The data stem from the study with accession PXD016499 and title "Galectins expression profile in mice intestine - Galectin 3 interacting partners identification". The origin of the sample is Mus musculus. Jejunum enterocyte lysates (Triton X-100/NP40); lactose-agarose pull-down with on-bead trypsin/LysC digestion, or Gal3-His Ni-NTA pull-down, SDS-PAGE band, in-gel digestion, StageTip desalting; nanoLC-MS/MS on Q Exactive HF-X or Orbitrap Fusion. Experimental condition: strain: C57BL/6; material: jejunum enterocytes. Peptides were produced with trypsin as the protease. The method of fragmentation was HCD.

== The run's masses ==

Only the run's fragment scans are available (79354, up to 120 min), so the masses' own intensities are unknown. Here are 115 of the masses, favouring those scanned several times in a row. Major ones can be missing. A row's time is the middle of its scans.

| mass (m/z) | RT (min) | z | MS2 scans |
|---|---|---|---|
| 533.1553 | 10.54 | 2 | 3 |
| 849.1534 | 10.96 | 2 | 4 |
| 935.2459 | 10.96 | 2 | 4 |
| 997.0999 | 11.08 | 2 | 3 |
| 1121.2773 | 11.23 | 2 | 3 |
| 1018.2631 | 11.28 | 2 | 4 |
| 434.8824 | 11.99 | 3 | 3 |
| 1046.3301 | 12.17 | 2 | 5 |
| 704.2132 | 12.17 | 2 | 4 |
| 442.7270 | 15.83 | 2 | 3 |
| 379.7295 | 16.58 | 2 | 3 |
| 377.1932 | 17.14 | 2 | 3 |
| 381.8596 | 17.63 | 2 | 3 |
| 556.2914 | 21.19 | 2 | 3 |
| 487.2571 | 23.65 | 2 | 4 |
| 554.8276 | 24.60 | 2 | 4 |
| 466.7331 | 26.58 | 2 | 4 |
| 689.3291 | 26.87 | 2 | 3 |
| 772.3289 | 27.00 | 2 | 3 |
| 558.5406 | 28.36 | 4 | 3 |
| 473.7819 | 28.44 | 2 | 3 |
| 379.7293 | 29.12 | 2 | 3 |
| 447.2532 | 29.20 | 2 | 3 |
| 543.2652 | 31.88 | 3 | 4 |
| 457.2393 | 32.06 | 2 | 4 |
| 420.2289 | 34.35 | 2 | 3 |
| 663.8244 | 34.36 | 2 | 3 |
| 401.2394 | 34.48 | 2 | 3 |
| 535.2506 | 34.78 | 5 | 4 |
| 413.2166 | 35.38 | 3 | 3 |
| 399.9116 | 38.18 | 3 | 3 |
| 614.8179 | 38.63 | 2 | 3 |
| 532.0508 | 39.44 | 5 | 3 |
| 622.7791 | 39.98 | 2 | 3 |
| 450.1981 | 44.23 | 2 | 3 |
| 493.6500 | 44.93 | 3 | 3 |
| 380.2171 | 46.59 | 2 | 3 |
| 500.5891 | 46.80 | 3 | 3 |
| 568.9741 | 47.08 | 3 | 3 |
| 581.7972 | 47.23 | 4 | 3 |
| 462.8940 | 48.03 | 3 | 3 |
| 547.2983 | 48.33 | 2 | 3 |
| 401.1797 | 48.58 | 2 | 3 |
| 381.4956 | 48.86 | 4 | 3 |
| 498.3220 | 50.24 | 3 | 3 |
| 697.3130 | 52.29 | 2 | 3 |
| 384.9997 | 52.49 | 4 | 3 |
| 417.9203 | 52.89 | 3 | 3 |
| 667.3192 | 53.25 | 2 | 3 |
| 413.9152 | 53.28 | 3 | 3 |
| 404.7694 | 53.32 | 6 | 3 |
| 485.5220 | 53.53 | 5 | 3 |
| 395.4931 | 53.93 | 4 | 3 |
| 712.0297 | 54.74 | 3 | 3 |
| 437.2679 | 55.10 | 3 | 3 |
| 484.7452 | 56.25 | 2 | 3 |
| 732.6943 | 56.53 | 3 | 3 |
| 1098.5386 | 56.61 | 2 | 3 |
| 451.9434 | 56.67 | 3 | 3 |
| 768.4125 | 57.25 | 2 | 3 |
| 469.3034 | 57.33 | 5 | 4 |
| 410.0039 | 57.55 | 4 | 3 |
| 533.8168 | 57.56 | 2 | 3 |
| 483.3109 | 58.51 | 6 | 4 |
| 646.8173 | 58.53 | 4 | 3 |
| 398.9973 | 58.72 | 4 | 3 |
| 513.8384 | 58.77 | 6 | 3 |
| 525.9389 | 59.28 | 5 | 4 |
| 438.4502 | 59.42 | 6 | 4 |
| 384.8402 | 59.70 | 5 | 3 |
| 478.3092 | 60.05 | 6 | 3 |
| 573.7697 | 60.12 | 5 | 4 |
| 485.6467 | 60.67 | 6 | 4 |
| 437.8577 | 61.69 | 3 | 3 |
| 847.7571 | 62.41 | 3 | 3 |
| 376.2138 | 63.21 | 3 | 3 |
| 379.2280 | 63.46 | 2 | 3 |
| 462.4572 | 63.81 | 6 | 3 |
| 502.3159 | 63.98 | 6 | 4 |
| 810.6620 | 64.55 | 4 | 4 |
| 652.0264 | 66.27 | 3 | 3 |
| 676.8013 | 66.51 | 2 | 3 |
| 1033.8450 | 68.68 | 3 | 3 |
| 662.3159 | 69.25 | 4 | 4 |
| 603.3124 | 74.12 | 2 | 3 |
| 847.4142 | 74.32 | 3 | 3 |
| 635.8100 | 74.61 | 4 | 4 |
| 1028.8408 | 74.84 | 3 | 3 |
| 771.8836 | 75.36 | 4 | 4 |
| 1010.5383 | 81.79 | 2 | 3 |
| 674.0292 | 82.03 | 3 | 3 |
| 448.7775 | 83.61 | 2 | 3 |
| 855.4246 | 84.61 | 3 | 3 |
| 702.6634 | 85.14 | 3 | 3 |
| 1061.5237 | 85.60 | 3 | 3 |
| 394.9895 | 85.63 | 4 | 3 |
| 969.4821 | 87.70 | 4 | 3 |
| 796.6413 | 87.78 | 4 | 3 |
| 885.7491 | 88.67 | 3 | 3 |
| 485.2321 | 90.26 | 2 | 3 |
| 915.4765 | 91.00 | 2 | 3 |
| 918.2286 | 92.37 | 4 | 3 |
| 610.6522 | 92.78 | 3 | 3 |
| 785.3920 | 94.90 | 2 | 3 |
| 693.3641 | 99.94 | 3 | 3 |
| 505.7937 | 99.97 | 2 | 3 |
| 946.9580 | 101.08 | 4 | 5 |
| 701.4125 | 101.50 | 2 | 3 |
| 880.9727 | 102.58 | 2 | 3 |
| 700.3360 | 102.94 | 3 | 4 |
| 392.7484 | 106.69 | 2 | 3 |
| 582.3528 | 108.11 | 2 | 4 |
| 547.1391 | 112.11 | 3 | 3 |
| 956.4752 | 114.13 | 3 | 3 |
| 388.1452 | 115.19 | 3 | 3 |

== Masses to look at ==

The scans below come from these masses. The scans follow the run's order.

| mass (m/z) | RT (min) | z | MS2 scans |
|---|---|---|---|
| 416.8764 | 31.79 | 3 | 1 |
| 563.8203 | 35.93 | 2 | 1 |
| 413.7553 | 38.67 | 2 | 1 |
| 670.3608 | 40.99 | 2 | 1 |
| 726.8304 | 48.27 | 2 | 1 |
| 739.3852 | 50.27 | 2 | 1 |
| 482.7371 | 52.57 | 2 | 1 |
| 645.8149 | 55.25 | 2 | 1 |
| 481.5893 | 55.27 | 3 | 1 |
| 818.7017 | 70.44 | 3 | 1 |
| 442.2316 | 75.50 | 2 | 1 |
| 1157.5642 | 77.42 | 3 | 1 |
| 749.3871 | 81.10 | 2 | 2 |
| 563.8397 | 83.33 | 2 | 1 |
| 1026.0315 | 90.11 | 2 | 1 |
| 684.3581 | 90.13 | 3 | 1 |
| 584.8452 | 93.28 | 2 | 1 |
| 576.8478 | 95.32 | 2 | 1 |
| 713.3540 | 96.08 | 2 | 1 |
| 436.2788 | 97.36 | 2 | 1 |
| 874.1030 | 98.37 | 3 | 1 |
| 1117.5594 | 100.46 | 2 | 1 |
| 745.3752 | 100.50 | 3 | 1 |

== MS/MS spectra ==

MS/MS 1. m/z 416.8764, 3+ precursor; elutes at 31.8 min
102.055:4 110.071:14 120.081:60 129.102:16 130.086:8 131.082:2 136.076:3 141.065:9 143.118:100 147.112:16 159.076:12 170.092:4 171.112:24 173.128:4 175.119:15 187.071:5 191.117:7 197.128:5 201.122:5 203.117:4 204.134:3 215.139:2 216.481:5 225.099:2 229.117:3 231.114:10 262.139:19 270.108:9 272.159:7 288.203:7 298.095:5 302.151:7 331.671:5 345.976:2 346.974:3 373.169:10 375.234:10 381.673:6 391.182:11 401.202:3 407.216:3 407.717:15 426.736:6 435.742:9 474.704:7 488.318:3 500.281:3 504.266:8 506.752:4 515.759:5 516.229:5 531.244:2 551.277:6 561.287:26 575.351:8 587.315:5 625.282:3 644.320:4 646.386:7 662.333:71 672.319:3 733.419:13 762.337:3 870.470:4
Ranked matches:
#1 FAC(cam)HSASLTVR [near certain]
What each peak is: immonium H at 110.071, immonium F at 120.081, y1 at 175.119, a2 at 191.117, y3 at 375.234, y8-H2O++ at 426.736, y8++ at 435.742, y4 at 488.318, y9-H2O++ at 506.752, y9++ at 515.759, y10++ at 551.277, y5 at 575.351, y6 at 646.386, y7 at 733.419, y8 at 870.470
Probable second peptide in the scan: GITGIEDK/2 at m/z 416.72, with y1 at 147.112, b2 at 171.112, y2 at 262.139, b3 at 272.159, y3 at 391.182, y4 at 504.266, y5 at 561.287, y6 at 662.333

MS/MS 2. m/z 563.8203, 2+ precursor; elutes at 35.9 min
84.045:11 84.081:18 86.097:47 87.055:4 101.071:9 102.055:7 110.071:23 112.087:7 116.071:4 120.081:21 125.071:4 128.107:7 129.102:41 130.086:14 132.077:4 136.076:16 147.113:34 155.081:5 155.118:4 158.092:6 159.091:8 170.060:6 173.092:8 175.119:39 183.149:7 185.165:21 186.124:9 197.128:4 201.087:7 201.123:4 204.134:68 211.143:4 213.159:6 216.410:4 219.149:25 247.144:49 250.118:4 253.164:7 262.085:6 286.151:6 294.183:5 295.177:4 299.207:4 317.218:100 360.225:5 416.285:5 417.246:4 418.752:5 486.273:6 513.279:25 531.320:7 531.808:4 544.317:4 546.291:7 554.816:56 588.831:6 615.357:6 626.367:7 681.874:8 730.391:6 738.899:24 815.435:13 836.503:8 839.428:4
Ranked matches:
#1 (ac)-LRAEAQQLR [toss-up]
What each peak is: immonium E-H2O at 84.045, immonium L/I at 86.097, immonium Q at 101.071, immonium E at 102.055, immonium R-NH3 at 112.087, a1 at 128.107, y1-NH3 at 158.092, y1 at 175.119, b2-NH3 at 295.177, y8++ at 486.273, y4 at 544.317, p-H2O++ at 554.816, y5 at 615.357, y7 at 815.435, b7 at 839.428

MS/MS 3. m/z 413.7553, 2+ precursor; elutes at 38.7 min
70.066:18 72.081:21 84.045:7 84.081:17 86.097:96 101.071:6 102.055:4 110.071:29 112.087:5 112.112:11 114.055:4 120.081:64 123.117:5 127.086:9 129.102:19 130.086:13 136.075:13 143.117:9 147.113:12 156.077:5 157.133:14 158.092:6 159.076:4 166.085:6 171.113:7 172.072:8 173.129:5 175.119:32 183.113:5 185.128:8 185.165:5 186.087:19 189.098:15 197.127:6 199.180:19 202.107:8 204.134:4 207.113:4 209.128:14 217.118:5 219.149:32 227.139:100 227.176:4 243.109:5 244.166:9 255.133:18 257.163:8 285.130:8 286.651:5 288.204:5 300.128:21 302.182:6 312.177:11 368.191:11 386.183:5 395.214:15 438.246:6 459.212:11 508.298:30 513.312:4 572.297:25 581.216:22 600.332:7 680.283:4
Ranked matches:
#1 LLLENPK [long shot]
#2 ILIENPK [long shot]
The I/L forms fit the peaks equally well.
What each peak is for the leading candidate: immonium P at 70.066, immonium E-H2O at 84.045, immonium K-NH3 at 84.081, immonium L/I at 86.097, immonium E at 102.055, y1-H2O at 129.102, y1-NH3 at 130.086, y1 at 147.113, a2 at 199.180, y2-NH3 at 227.139, b2 at 227.176, y2 at 244.166, y5 at 600.332

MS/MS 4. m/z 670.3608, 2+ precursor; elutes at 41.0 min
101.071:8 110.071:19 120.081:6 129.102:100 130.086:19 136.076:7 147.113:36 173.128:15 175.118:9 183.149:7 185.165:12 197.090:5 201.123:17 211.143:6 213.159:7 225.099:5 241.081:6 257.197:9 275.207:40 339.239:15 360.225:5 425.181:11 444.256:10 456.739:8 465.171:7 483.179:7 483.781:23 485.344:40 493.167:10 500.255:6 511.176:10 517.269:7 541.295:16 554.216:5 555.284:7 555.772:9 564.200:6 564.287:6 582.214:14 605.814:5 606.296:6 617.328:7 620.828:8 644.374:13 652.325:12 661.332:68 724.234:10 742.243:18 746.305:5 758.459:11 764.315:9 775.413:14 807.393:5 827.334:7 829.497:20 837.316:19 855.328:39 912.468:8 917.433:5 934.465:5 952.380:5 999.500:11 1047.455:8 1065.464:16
Ranked matches:
#1 VLQSHMSLPATR [near certain]
What each peak is: immonium Q at 101.071, immonium H at 110.071, y1 at 175.118, a2 at 185.165, b2 at 213.159, y4 at 444.256, y8++ at 456.739, y9++ at 500.255, y10-H2O++ at 555.284, y10-NH3++ at 555.772, y10++ at 564.287, y11++ at 620.828, y6 at 644.374, y7 at 775.413, y8 at 912.468, y9 at 999.500

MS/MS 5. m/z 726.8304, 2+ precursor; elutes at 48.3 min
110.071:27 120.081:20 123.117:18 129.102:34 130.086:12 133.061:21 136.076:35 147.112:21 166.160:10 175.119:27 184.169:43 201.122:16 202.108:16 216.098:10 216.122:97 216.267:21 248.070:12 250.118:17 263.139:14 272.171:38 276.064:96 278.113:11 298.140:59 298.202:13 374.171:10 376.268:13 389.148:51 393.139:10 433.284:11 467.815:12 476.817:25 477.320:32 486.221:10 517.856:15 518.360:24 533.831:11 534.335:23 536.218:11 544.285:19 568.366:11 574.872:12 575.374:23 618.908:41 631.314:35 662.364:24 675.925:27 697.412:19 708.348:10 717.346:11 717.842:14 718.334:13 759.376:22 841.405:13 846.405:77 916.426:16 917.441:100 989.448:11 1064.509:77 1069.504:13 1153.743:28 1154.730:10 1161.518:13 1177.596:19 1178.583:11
Ranked matches:
#1 DC(cam)LFASQSGSQPR [near certain]
What each peak is: immonium F at 120.081, y1 at 175.119, a2 at 248.070, y2 at 272.171, b2 at 276.064, b3 at 389.148, b4 at 536.218, y5 at 544.285, y6 at 631.314, y7 at 759.376, y8 at 846.405, y9 at 917.441, y10 at 1064.509, y11 at 1177.596

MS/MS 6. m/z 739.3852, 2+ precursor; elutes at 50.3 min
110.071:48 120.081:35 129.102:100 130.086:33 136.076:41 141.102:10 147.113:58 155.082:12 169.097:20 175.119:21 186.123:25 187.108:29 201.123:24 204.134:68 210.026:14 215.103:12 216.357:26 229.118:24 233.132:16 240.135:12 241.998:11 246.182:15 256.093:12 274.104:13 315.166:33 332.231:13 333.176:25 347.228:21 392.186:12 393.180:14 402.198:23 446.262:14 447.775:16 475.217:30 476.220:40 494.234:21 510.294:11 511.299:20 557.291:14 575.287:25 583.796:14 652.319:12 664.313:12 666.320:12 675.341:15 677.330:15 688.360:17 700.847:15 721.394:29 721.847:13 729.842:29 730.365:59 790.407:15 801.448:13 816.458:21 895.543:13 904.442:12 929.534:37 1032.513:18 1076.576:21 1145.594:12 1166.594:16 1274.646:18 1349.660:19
Ranked matches:
#1 KGTDFQLNQLEGK [near certain]
What each peak is: immonium F at 120.081, y1-H2O at 129.102, y1-NH3 at 130.086, y1 at 147.113, b2-NH3 at 169.097, b2 at 186.123, y2-NH3 at 187.108, y2 at 204.134, internal GTD-H2O at 256.093, internal GTD at 274.104, y3-H2O at 315.166, y3 at 333.176, b4 at 402.198, y4 at 446.262, y5-NH3 at 557.291, b12++ at 666.320, y12++ at 675.341, b6 at 677.330, y6 at 688.360, b7 at 790.407, y7 at 801.448, b8 at 904.442, b9 at 1032.513, y9 at 1076.576, b10 at 1145.594, b11 at 1274.646, y12 at 1349.660

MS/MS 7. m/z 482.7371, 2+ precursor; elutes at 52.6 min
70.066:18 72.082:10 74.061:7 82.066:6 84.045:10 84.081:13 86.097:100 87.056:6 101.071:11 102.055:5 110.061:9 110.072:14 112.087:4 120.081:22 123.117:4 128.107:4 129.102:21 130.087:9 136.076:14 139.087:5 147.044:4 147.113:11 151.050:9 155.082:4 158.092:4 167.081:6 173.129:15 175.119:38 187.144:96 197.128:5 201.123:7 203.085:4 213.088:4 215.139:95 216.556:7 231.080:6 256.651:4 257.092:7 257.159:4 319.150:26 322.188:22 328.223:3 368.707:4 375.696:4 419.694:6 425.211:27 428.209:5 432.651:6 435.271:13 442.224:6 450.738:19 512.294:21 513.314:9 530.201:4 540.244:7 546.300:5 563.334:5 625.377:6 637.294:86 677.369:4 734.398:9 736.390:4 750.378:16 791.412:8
Ranked matches:
#1 (+26)-M(ox)GGNQLFR [very likely]
What each peak is: immonium Q-NH3 at 84.045, immonium L/I at 86.097, immonium N at 87.056, immonium Q at 101.071, immonium R-NH3 at 112.087, immonium F at 120.081, y1-NH3 at 158.092, b2-CH4SO at 167.081, y1 at 175.119, a2 at 203.085, b2 at 231.080, y2 at 322.188, y3 at 435.271, p-CH4SO++ at 450.738, b5 at 530.201, y4-NH3 at 546.300, y4 at 563.334, y5 at 677.369, y6 at 734.398, y7 at 791.412

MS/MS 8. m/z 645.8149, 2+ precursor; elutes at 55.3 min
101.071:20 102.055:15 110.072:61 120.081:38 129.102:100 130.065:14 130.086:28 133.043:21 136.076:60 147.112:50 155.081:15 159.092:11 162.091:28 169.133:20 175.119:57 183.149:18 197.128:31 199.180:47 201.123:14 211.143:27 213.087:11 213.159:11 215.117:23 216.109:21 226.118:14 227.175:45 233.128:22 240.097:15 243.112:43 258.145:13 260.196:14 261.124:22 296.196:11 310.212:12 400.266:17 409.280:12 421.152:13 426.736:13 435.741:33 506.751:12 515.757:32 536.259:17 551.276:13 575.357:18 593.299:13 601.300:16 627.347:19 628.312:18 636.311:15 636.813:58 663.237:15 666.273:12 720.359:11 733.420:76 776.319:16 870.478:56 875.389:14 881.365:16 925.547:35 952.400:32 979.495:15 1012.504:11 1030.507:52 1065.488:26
Relative to scan 1, the neutral mass is about 42.01 Da heavier. The peaks in common include scan 1's y1, y5, y7, y8, y8++, y9++ and y10++.
Ranked matches:
#1 (ac)-FAC(cam)HSASLTVR [very likely]
What each peak is: immonium H at 110.072, immonium F at 120.081, immonium C(cam) at 133.043, a1 at 162.091, y1 at 175.119, a2 at 233.128, b2-H2O at 243.112, b2 at 261.124, b3 at 421.152, y8-H2O++ at 426.736, y8++ at 435.741, y9-H2O++ at 506.751, y9++ at 515.757, y10++ at 551.276, y5 at 575.357, p-H2O++ at 636.813, y7 at 733.420, y8 at 870.478, y9-H2O at 1012.504, y9 at 1030.507

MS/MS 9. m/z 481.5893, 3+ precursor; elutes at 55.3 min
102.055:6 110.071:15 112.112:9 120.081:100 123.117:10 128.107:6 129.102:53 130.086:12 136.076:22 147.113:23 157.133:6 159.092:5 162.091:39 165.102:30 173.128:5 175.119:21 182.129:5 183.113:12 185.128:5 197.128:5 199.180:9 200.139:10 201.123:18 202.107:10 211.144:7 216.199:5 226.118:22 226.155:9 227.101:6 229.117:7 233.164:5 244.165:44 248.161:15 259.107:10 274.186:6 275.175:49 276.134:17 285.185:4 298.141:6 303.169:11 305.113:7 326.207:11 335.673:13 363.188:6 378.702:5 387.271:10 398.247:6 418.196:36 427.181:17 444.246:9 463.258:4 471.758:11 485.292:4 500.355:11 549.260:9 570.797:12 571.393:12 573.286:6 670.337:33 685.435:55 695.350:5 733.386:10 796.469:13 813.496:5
Ranked matches:
#1 (+26)-IYDLNKPEAEPK [very likely]
What each peak is: immonium E at 102.055, a1 at 112.112, y1-H2O at 129.102, y1-NH3 at 130.086, immonium Y at 136.076, y1 at 147.113, y2-H2O at 226.155, y2 at 244.165, a2 at 275.175, internal PEA at 298.141, b2 at 303.169, y6++ at 335.673, b6-NH3++ at 378.702, b3 at 418.196, internal PEAE at 427.181, y4 at 444.246, y10++ at 570.797, y5 at 573.286, y6 at 670.337

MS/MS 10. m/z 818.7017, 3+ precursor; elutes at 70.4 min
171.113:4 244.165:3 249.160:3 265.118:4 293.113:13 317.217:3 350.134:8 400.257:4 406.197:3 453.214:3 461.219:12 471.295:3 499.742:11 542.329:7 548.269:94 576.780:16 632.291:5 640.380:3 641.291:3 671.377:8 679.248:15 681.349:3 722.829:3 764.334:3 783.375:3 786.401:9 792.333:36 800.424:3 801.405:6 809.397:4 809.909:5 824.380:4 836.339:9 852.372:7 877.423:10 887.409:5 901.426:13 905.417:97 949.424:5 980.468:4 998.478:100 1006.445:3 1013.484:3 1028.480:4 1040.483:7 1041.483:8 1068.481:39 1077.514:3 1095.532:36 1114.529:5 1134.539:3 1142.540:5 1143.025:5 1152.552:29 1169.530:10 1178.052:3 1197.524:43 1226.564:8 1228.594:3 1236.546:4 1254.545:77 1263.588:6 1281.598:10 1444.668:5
Ranked matches: unidentified

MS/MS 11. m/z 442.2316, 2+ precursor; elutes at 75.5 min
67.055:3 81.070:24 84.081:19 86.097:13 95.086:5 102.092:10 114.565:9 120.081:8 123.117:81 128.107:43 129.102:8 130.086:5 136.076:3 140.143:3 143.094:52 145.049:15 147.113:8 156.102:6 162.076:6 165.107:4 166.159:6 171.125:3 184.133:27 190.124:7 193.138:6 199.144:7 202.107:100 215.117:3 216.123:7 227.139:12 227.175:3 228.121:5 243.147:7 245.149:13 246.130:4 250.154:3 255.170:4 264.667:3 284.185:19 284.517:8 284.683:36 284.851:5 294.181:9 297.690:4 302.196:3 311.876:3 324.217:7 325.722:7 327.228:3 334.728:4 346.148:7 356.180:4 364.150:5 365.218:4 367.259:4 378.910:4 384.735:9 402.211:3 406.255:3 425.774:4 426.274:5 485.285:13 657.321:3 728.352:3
Ranked matches:
#1 (ac)-IAEYAFK [likely]
What each peak is: immonium K-NH3 at 84.081, immonium L/I at 86.097, immonium F at 120.081, a1 at 128.107, y1-H2O at 129.102, y1-NH3 at 130.086, immonium Y at 136.076, y1 at 147.113, b1 at 156.102, a2 at 199.144, b2 at 227.139, y2 at 294.181, b3 at 356.180, y3 at 365.218, y5 at 657.321

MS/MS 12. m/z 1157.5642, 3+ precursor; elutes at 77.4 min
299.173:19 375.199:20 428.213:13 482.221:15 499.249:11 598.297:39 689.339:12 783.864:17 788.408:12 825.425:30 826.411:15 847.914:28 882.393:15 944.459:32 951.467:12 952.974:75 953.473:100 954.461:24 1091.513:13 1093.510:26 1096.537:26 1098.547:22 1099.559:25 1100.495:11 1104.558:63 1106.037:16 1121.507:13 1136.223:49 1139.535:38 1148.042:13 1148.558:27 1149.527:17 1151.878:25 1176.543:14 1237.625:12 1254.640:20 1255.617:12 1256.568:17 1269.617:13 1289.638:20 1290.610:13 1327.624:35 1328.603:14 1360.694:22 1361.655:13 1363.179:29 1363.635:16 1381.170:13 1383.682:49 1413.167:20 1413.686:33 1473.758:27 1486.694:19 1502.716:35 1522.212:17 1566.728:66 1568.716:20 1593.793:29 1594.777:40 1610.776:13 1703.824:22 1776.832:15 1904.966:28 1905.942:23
Ranked matches:
#1 ANLEAFTADKDIAITSDKPAAAVGM(ox)AGSFTDAER [very likely]
What each peak is: b3 at 299.173, y3 at 375.199, b4 at 428.213, b5-NH3 at 482.221, b5 at 499.249, y16++ at 783.864, y17++ at 847.914, y8 at 882.393, b18-NH3++ at 944.459, b18++ at 952.974, b18++ isotope at 953.473, y22++ at 1091.513, b22-NH3++ at 1099.559, p-CH4SO+++ at 1136.223, y23-NH3++ at 1139.535, a11 at 1148.558, p-NH3+++ at 1151.878, b11 at 1176.543, y25-CH4SO++ at 1237.625, y12 at 1256.568, y25++ at 1269.617, b12 at 1289.638, b13 at 1360.694, y28++ at 1413.167, b14 at 1473.758, y29++ at 1486.694, y16-CH4SO at 1502.716, y30++ at 1522.212, y16 at 1566.728, b17 at 1776.832, b18 at 1904.966

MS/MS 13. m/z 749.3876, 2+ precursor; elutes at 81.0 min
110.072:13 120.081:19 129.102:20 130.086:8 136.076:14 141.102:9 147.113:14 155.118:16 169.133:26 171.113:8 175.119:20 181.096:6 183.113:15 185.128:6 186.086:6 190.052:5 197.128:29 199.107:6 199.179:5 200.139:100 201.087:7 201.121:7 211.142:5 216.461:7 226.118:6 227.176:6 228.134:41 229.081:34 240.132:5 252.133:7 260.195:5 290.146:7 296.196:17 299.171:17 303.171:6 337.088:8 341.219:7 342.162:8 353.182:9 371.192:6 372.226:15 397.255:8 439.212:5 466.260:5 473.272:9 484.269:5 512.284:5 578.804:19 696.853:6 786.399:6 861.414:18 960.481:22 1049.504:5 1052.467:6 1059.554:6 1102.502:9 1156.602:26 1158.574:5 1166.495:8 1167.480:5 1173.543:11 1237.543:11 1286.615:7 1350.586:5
Ranked matches:
#1 (ac)-ADIPVVIC(cam)DTPQK [very likely]
What each peak is: y1-H2O at 129.102, y1-NH3 at 130.086, y1 at 147.113, a2 at 201.087, b2 at 229.081, internal PVV at 296.196, b3 at 342.162, y3 at 372.226, y4 at 473.272, y10++ at 578.804, y7 at 861.414, y8 at 960.481, y9 at 1059.554, y10 at 1156.602

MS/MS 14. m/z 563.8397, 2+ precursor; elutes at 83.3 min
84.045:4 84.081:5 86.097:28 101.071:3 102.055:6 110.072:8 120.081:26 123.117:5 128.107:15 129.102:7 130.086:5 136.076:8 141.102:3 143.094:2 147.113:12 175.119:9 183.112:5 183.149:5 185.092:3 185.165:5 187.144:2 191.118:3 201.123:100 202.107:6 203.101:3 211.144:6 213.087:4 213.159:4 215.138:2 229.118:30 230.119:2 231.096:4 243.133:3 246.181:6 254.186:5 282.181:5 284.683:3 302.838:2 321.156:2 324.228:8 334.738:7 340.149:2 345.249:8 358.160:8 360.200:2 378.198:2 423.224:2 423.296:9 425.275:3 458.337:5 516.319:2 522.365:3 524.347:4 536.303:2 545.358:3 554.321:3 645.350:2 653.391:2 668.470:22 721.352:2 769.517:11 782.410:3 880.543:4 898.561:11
Ranked matches:
#1 DLETPIIVVK [near certain]
What each peak is: immonium E-H2O at 84.045, immonium K-NH3 at 84.081, immonium L/I at 86.097, immonium E at 102.055, y1-H2O at 129.102, y1-NH3 at 130.086, y1 at 147.113, internal PI-CO at 183.149, internal IV-CO at 185.165, a2 at 201.123, internal ET-CO at 203.101, internal PI at 211.144, internal ET-H2O at 213.087, internal IV at 213.159, internal LE-CO at 215.138, b2 at 229.118, b2 isotope at 230.119, internal ET at 231.096, internal LE at 243.133, y2 at 246.181, internal PII at 324.228, y6++ at 334.738, b3-H2O at 340.149, y3 at 345.249, b3 at 358.160, internal PIIV at 423.296, internal TPII at 425.275, y4 at 458.337, internal PIIVV at 522.365, y6 at 668.470, y7 at 769.517, y8-H2O at 880.543, y8 at 898.561

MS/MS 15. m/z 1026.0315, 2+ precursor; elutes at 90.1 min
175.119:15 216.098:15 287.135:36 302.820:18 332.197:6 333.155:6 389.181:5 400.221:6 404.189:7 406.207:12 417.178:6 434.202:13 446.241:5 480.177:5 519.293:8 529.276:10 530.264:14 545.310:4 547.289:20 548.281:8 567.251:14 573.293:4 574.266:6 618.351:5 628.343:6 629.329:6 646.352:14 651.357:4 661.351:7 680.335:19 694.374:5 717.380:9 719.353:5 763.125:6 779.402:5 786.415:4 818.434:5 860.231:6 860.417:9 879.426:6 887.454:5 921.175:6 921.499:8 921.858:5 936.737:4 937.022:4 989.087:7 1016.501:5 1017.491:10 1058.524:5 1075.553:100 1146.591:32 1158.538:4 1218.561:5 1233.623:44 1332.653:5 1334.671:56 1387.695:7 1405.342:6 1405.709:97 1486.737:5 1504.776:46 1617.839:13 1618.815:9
Ranked matches:
#1 TNAFLVATSAPQAVLYNDR [near certain]
What each peak is: y1 at 175.119, b2 at 216.098, b3 at 287.135, internal AFL at 332.197, internal NAF at 333.155, y3 at 404.189, a4 at 406.207, b4-NH3 at 417.178, b4 at 434.202, internal NAFL at 446.241, a5 at 519.293, b5-H2O at 529.276, b5-NH3 at 530.264, b5 at 547.289, y4 at 567.251, b6-H2O at 628.343, b6-NH3 at 629.329, b6 at 646.352, y5 at 680.335, y6 at 779.402, b8 at 818.434, b9-H2O at 887.454, y9-NH3 at 1058.524, y9 at 1075.553, y10 at 1146.591, y11 at 1233.623, y12 at 1334.671, y13-H2O at 1387.695, y13 at 1405.709, y14 at 1504.776

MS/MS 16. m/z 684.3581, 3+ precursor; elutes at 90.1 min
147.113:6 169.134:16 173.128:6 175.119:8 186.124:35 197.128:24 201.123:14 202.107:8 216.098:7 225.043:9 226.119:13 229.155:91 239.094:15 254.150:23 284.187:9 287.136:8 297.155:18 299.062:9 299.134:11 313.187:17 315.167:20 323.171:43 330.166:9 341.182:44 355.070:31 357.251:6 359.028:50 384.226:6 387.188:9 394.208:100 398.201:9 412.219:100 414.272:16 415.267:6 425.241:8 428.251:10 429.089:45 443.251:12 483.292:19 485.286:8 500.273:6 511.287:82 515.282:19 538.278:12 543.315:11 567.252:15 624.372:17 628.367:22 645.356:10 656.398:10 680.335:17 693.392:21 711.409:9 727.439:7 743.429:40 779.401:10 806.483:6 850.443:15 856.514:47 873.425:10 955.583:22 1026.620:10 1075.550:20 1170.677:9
Same neutral mass as scan 15, at another charge and at about the same time. Recurring here: that scan's b2, b3, y1, y4, y5, y6 and y9.
Ranked matches:
#1 TNAFLVATSAPQAVLYNDR [very likely]
What each peak is: y1 at 175.119, b2 at 216.098, b3 at 287.136, y9++ at 538.278, y4 at 567.252, y5 at 680.335, y6 at 779.401, y7 at 850.443, y9 at 1075.550

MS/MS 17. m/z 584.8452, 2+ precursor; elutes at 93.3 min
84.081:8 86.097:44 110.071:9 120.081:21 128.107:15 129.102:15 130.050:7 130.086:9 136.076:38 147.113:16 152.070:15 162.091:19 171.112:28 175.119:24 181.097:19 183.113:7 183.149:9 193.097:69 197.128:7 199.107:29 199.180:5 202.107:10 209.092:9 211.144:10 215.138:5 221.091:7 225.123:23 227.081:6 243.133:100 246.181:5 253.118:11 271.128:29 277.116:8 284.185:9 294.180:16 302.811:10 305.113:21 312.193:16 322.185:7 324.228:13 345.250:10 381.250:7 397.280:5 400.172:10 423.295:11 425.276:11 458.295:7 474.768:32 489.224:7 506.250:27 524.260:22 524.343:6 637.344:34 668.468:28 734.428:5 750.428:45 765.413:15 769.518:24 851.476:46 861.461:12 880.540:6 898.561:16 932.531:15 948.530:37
Compared with scan 14, the neutral mass is about 42.01 Da heavier. Shared peaks include scan 14's y1, y2, y3, y6, y7 and y8. Shifted by that mass: that scan's b2 to 271.128, b3 to 400.172.
Ranked matches:
#1 (ac)-DLETPIIVVK [toss-up]
What each peak is: immonium K-NH3 at 84.081, immonium L/I at 86.097, y1-H2O at 129.102, a1 at 130.050, y1-NH3 at 130.086, y1 at 147.113, a2 at 243.133, y2 at 246.181, b2-H2O at 253.118, b2 at 271.128, internal TPI-H2O at 294.180, internal TPI at 312.193, internal PII at 324.228, y3 at 345.250, b3 at 400.172, internal PIIV at 423.295, internal TPII at 425.276, y6 at 668.468, y7 at 769.518, y8 at 898.561

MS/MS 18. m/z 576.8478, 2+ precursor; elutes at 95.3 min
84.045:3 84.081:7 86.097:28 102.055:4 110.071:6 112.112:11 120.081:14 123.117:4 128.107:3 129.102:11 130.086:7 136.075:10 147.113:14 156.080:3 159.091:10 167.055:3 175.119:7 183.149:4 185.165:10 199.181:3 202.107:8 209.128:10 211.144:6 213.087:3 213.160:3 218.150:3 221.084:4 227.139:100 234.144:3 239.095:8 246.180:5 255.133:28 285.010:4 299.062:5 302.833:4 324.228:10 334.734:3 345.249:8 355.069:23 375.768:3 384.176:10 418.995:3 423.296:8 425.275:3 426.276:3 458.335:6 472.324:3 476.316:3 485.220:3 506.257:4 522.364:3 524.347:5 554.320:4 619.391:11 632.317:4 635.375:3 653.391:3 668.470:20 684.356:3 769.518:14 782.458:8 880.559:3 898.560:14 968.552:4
Compared with scan 14, this peptide measures about 26.02 Da heavier. Recurring here: scan 14's y1, y2, y3, y4, y6, y7 and y8. Moved by the same mass: scan 14's b2 to 255.133, b3 to 384.176.
Ranked matches:
#1 (+26)-DLETPIIVVK [very likely]
What each peak is: immonium E-H2O at 84.045, immonium K-NH3 at 84.081, immonium L/I at 86.097, immonium E at 102.055, y1-H2O at 129.102, y1-NH3 at 130.086, y1 at 147.113, internal PI-CO at 183.149, internal IV-CO at 185.165, internal PI at 211.144, internal IV at 213.160, a2 at 227.139, y2 at 246.180, b2 at 255.133, internal PII at 324.228, y3 at 345.249, b3 at 384.176, internal PIIV at 423.296, internal TPII at 425.275, y4 at 458.335, b4 at 485.220, internal PIIVV at 522.364, y6 at 668.470, y7 at 769.518, y8 at 898.560

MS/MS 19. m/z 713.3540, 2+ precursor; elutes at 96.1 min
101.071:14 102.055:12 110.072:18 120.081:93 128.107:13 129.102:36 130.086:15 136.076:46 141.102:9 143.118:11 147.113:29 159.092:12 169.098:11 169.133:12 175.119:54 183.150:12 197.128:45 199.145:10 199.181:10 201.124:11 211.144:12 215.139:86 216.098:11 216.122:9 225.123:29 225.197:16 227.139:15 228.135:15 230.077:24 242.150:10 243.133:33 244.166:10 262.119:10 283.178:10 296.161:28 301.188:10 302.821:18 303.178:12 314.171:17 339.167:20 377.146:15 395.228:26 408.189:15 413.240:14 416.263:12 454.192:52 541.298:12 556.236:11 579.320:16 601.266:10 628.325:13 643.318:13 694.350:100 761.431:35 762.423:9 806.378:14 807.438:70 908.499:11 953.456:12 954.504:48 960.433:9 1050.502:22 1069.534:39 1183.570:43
Ranked matches:
#1 ELNDFIS(fo)YLQR [very likely]
What each peak is: immonium Q at 101.071, a1 at 102.055, immonium F at 120.081, immonium Y at 136.076, y1 at 175.119, a2 at 215.139, b2-H2O at 225.123, internal LN at 228.135, internal ND at 230.077, internal LQ at 242.150, b2 at 243.133, y2 at 303.178, b3-H2O at 339.167, internal NDF at 377.146, y3 at 416.263, b4-H2O at 454.192, y4 at 579.320, b5-H2O at 601.266, y5 at 694.350, y6 at 807.438, y7 at 954.504, y8 at 1069.534, y9 at 1183.570

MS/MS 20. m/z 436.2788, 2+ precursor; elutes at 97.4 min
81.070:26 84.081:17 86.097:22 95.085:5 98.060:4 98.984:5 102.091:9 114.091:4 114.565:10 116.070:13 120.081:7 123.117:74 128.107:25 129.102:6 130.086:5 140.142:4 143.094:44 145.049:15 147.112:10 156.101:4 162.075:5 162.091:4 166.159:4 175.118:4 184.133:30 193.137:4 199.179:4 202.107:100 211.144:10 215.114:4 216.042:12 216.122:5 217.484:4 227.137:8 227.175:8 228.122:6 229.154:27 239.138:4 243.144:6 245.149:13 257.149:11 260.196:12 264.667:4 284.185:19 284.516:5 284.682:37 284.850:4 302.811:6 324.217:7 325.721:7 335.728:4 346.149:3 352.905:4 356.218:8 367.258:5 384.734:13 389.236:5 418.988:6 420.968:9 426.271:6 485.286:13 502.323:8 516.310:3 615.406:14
Ranked matches:
#1 (ac)-ITIEILK [long shot]
#2 (ac)-ITLELLK [long shot]
The I/L forms fit the peaks equally well.
What each peak is for the leading candidate: immonium K-NH3 at 84.081, immonium L/I at 86.097, a1 at 128.107, y1-H2O at 129.102, y1-NH3 at 130.086, y1 at 147.112, b1 at 156.101, a2 at 229.154, b2-H2O at 239.138, b2 at 257.149, y2 at 260.196, y4 at 502.323, y5 at 615.406

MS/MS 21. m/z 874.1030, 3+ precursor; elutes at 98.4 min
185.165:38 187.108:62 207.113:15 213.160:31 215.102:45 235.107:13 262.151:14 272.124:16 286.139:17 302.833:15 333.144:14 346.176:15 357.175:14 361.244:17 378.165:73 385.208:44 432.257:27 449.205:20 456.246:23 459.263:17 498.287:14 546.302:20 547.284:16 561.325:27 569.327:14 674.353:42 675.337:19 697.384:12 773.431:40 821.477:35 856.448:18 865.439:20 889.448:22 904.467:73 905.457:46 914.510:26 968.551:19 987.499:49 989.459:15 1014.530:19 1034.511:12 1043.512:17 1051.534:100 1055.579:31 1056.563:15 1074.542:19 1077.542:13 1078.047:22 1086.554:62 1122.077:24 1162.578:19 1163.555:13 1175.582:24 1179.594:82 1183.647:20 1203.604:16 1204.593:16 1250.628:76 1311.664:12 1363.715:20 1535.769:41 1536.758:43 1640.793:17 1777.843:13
Ranked matches:
#1 DVYAPTPVHDDVQQSFFLAETLK [near certain]
What each peak is: a2 at 187.108, b2 at 215.102, y3 at 361.244, b3 at 378.165, b4 at 449.205, y5 at 561.325, y12-NH3++ at 697.384, y7 at 821.477, y15++ at 889.448, y8 at 968.551, y17++ at 987.499, y9 at 1055.579, y19-H2O++ at 1077.542, y19-NH3++ at 1078.047, y19++ at 1086.554, y20++ at 1122.077, y10 at 1183.647, y21++ at 1203.604, y14 at 1640.793, y15 at 1777.843

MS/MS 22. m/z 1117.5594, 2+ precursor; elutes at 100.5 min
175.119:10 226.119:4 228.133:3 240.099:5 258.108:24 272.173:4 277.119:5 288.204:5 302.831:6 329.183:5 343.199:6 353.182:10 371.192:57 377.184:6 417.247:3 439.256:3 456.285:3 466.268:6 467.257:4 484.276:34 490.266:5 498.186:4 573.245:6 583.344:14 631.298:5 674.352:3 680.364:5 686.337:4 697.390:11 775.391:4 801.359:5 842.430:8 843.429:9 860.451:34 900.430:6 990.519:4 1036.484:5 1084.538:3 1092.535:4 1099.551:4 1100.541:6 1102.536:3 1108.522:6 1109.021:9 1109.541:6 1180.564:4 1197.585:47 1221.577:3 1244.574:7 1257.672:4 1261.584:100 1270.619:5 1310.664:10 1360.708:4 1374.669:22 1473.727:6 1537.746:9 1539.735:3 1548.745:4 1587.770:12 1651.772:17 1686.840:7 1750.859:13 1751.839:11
Ranked matches:
#1 (ac)-TNLIVNYLPQNM(ox)TQEELR [very likely]
What each peak is: y1 at 175.119, internal PQ at 226.119, internal NL at 228.133, b2-H2O at 240.099, b2 at 258.108, y2 at 288.204, a3 at 343.199, b3-H2O at 353.182, b3 at 371.192, internal VNY at 377.184, y3 at 417.247, a4 at 456.285, b4-H2O at 466.268, b4-NH3 at 467.257, b4 at 484.276, internal IVNY at 490.266, b5 at 583.344, y10++ at 631.298, y5 at 674.352, b6-NH3 at 680.364, b6 at 697.390, y6 at 775.391, b7-H2O at 842.430, b7-NH3 at 843.429, b7 at 860.451, y8 at 1036.484, y10-CH4SO at 1197.585, y10-NH3 at 1244.574, y10 at 1261.584, y11-CH4SO at 1310.664, y11 at 1374.669, y12-CH4SO at 1473.727, y12 at 1537.746, y13-CH4SO at 1587.770, y13 at 1651.772, y14-CH4SO at 1686.840, y14 at 1750.859

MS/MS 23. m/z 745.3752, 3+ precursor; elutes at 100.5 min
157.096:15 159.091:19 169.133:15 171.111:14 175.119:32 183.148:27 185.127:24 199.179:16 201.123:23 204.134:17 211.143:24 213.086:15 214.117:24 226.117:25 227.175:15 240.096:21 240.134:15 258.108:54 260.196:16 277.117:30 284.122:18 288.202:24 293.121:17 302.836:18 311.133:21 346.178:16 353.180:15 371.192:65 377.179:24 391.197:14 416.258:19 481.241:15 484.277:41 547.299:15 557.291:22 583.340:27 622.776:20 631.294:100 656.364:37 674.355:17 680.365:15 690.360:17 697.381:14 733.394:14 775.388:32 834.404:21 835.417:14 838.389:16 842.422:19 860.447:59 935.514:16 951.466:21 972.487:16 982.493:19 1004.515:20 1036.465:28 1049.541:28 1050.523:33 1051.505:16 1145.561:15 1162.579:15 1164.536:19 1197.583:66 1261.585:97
Same neutral mass as scan 22, at another charge and at about the same time. Shared peaks include that scan's b7, y1, y2, y5, y6, y8, y10 and y10++.
Ranked matches:
#1 (ac)-TNLIVNYLPQNM(ox)TQEELR [very likely]
What each peak is: y1 at 175.119, internal LP-CO at 183.148, internal LI-CO at 199.179, internal LP at 211.143, internal VN at 214.117, internal PQ at 226.117, internal LI at 227.175, b2-H2O at 240.096, b2 at 258.108, y2 at 288.202, b3-H2O at 353.180, b3 at 371.192, internal VNY at 377.179, internal NYL at 391.197, b4 at 484.277, b5 at 583.340, y10-NH3++ at 622.776, y10++ at 631.294, y5 at 674.355, b6-NH3 at 680.365, b6 at 697.381, y6 at 775.388, b7 at 860.447, y8 at 1036.465, y9 at 1164.536, y10-CH4SO at 1197.583, y10 at 1261.585

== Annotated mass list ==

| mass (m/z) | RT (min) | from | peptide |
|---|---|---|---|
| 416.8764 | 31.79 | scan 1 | FAC(cam)HSASLTVR |
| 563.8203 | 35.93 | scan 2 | (ac)-LRAEAQQLR (only a guess) |
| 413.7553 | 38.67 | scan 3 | LLLENPK (only a guess) |
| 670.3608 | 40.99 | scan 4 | VLQSHMSLPATR |
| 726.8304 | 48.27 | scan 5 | DC(cam)LFASQSGSQPR |
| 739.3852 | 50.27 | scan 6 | KGTDFQLNQLEGK |
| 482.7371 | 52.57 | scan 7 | (+26)-M(ox)GGNQLFR |
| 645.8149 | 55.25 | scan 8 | (ac)-FAC(cam)HSASLTVR |
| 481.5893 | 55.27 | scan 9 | (+26)-IYDLNKPEAEPK |
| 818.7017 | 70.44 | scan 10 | not assigned |
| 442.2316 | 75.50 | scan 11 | (ac)-IAEYAFK (uncertain) |
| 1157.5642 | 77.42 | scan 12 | ANLEAFTADKDIAITSDKPAAAVGM(ox)AGSFTDAER |
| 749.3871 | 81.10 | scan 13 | (ac)-ADIPVVIC(cam)DTPQK |
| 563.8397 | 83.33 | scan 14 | DLETPIIVVK |
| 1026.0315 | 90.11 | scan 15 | TNAFLVATSAPQAVLYNDR |
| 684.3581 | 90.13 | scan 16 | TNAFLVATSAPQAVLYNDR |
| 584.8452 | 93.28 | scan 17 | (ac)-DLETPIIVVK (uncertain) |
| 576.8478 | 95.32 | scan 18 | (+26)-DLETPIIVVK |
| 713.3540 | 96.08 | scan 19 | ELNDFIS(fo)YLQR |
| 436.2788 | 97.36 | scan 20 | (ac)-ITIEILK (only a guess) |
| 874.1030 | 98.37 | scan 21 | DVYAPTPVHDDVQQSFFLAETLK |
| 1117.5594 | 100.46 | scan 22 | (ac)-TNLIVNYLPQNM(ox)TQEELR |
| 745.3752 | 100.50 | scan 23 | (ac)-TNLIVNYLPQNM(ox)TQEELR |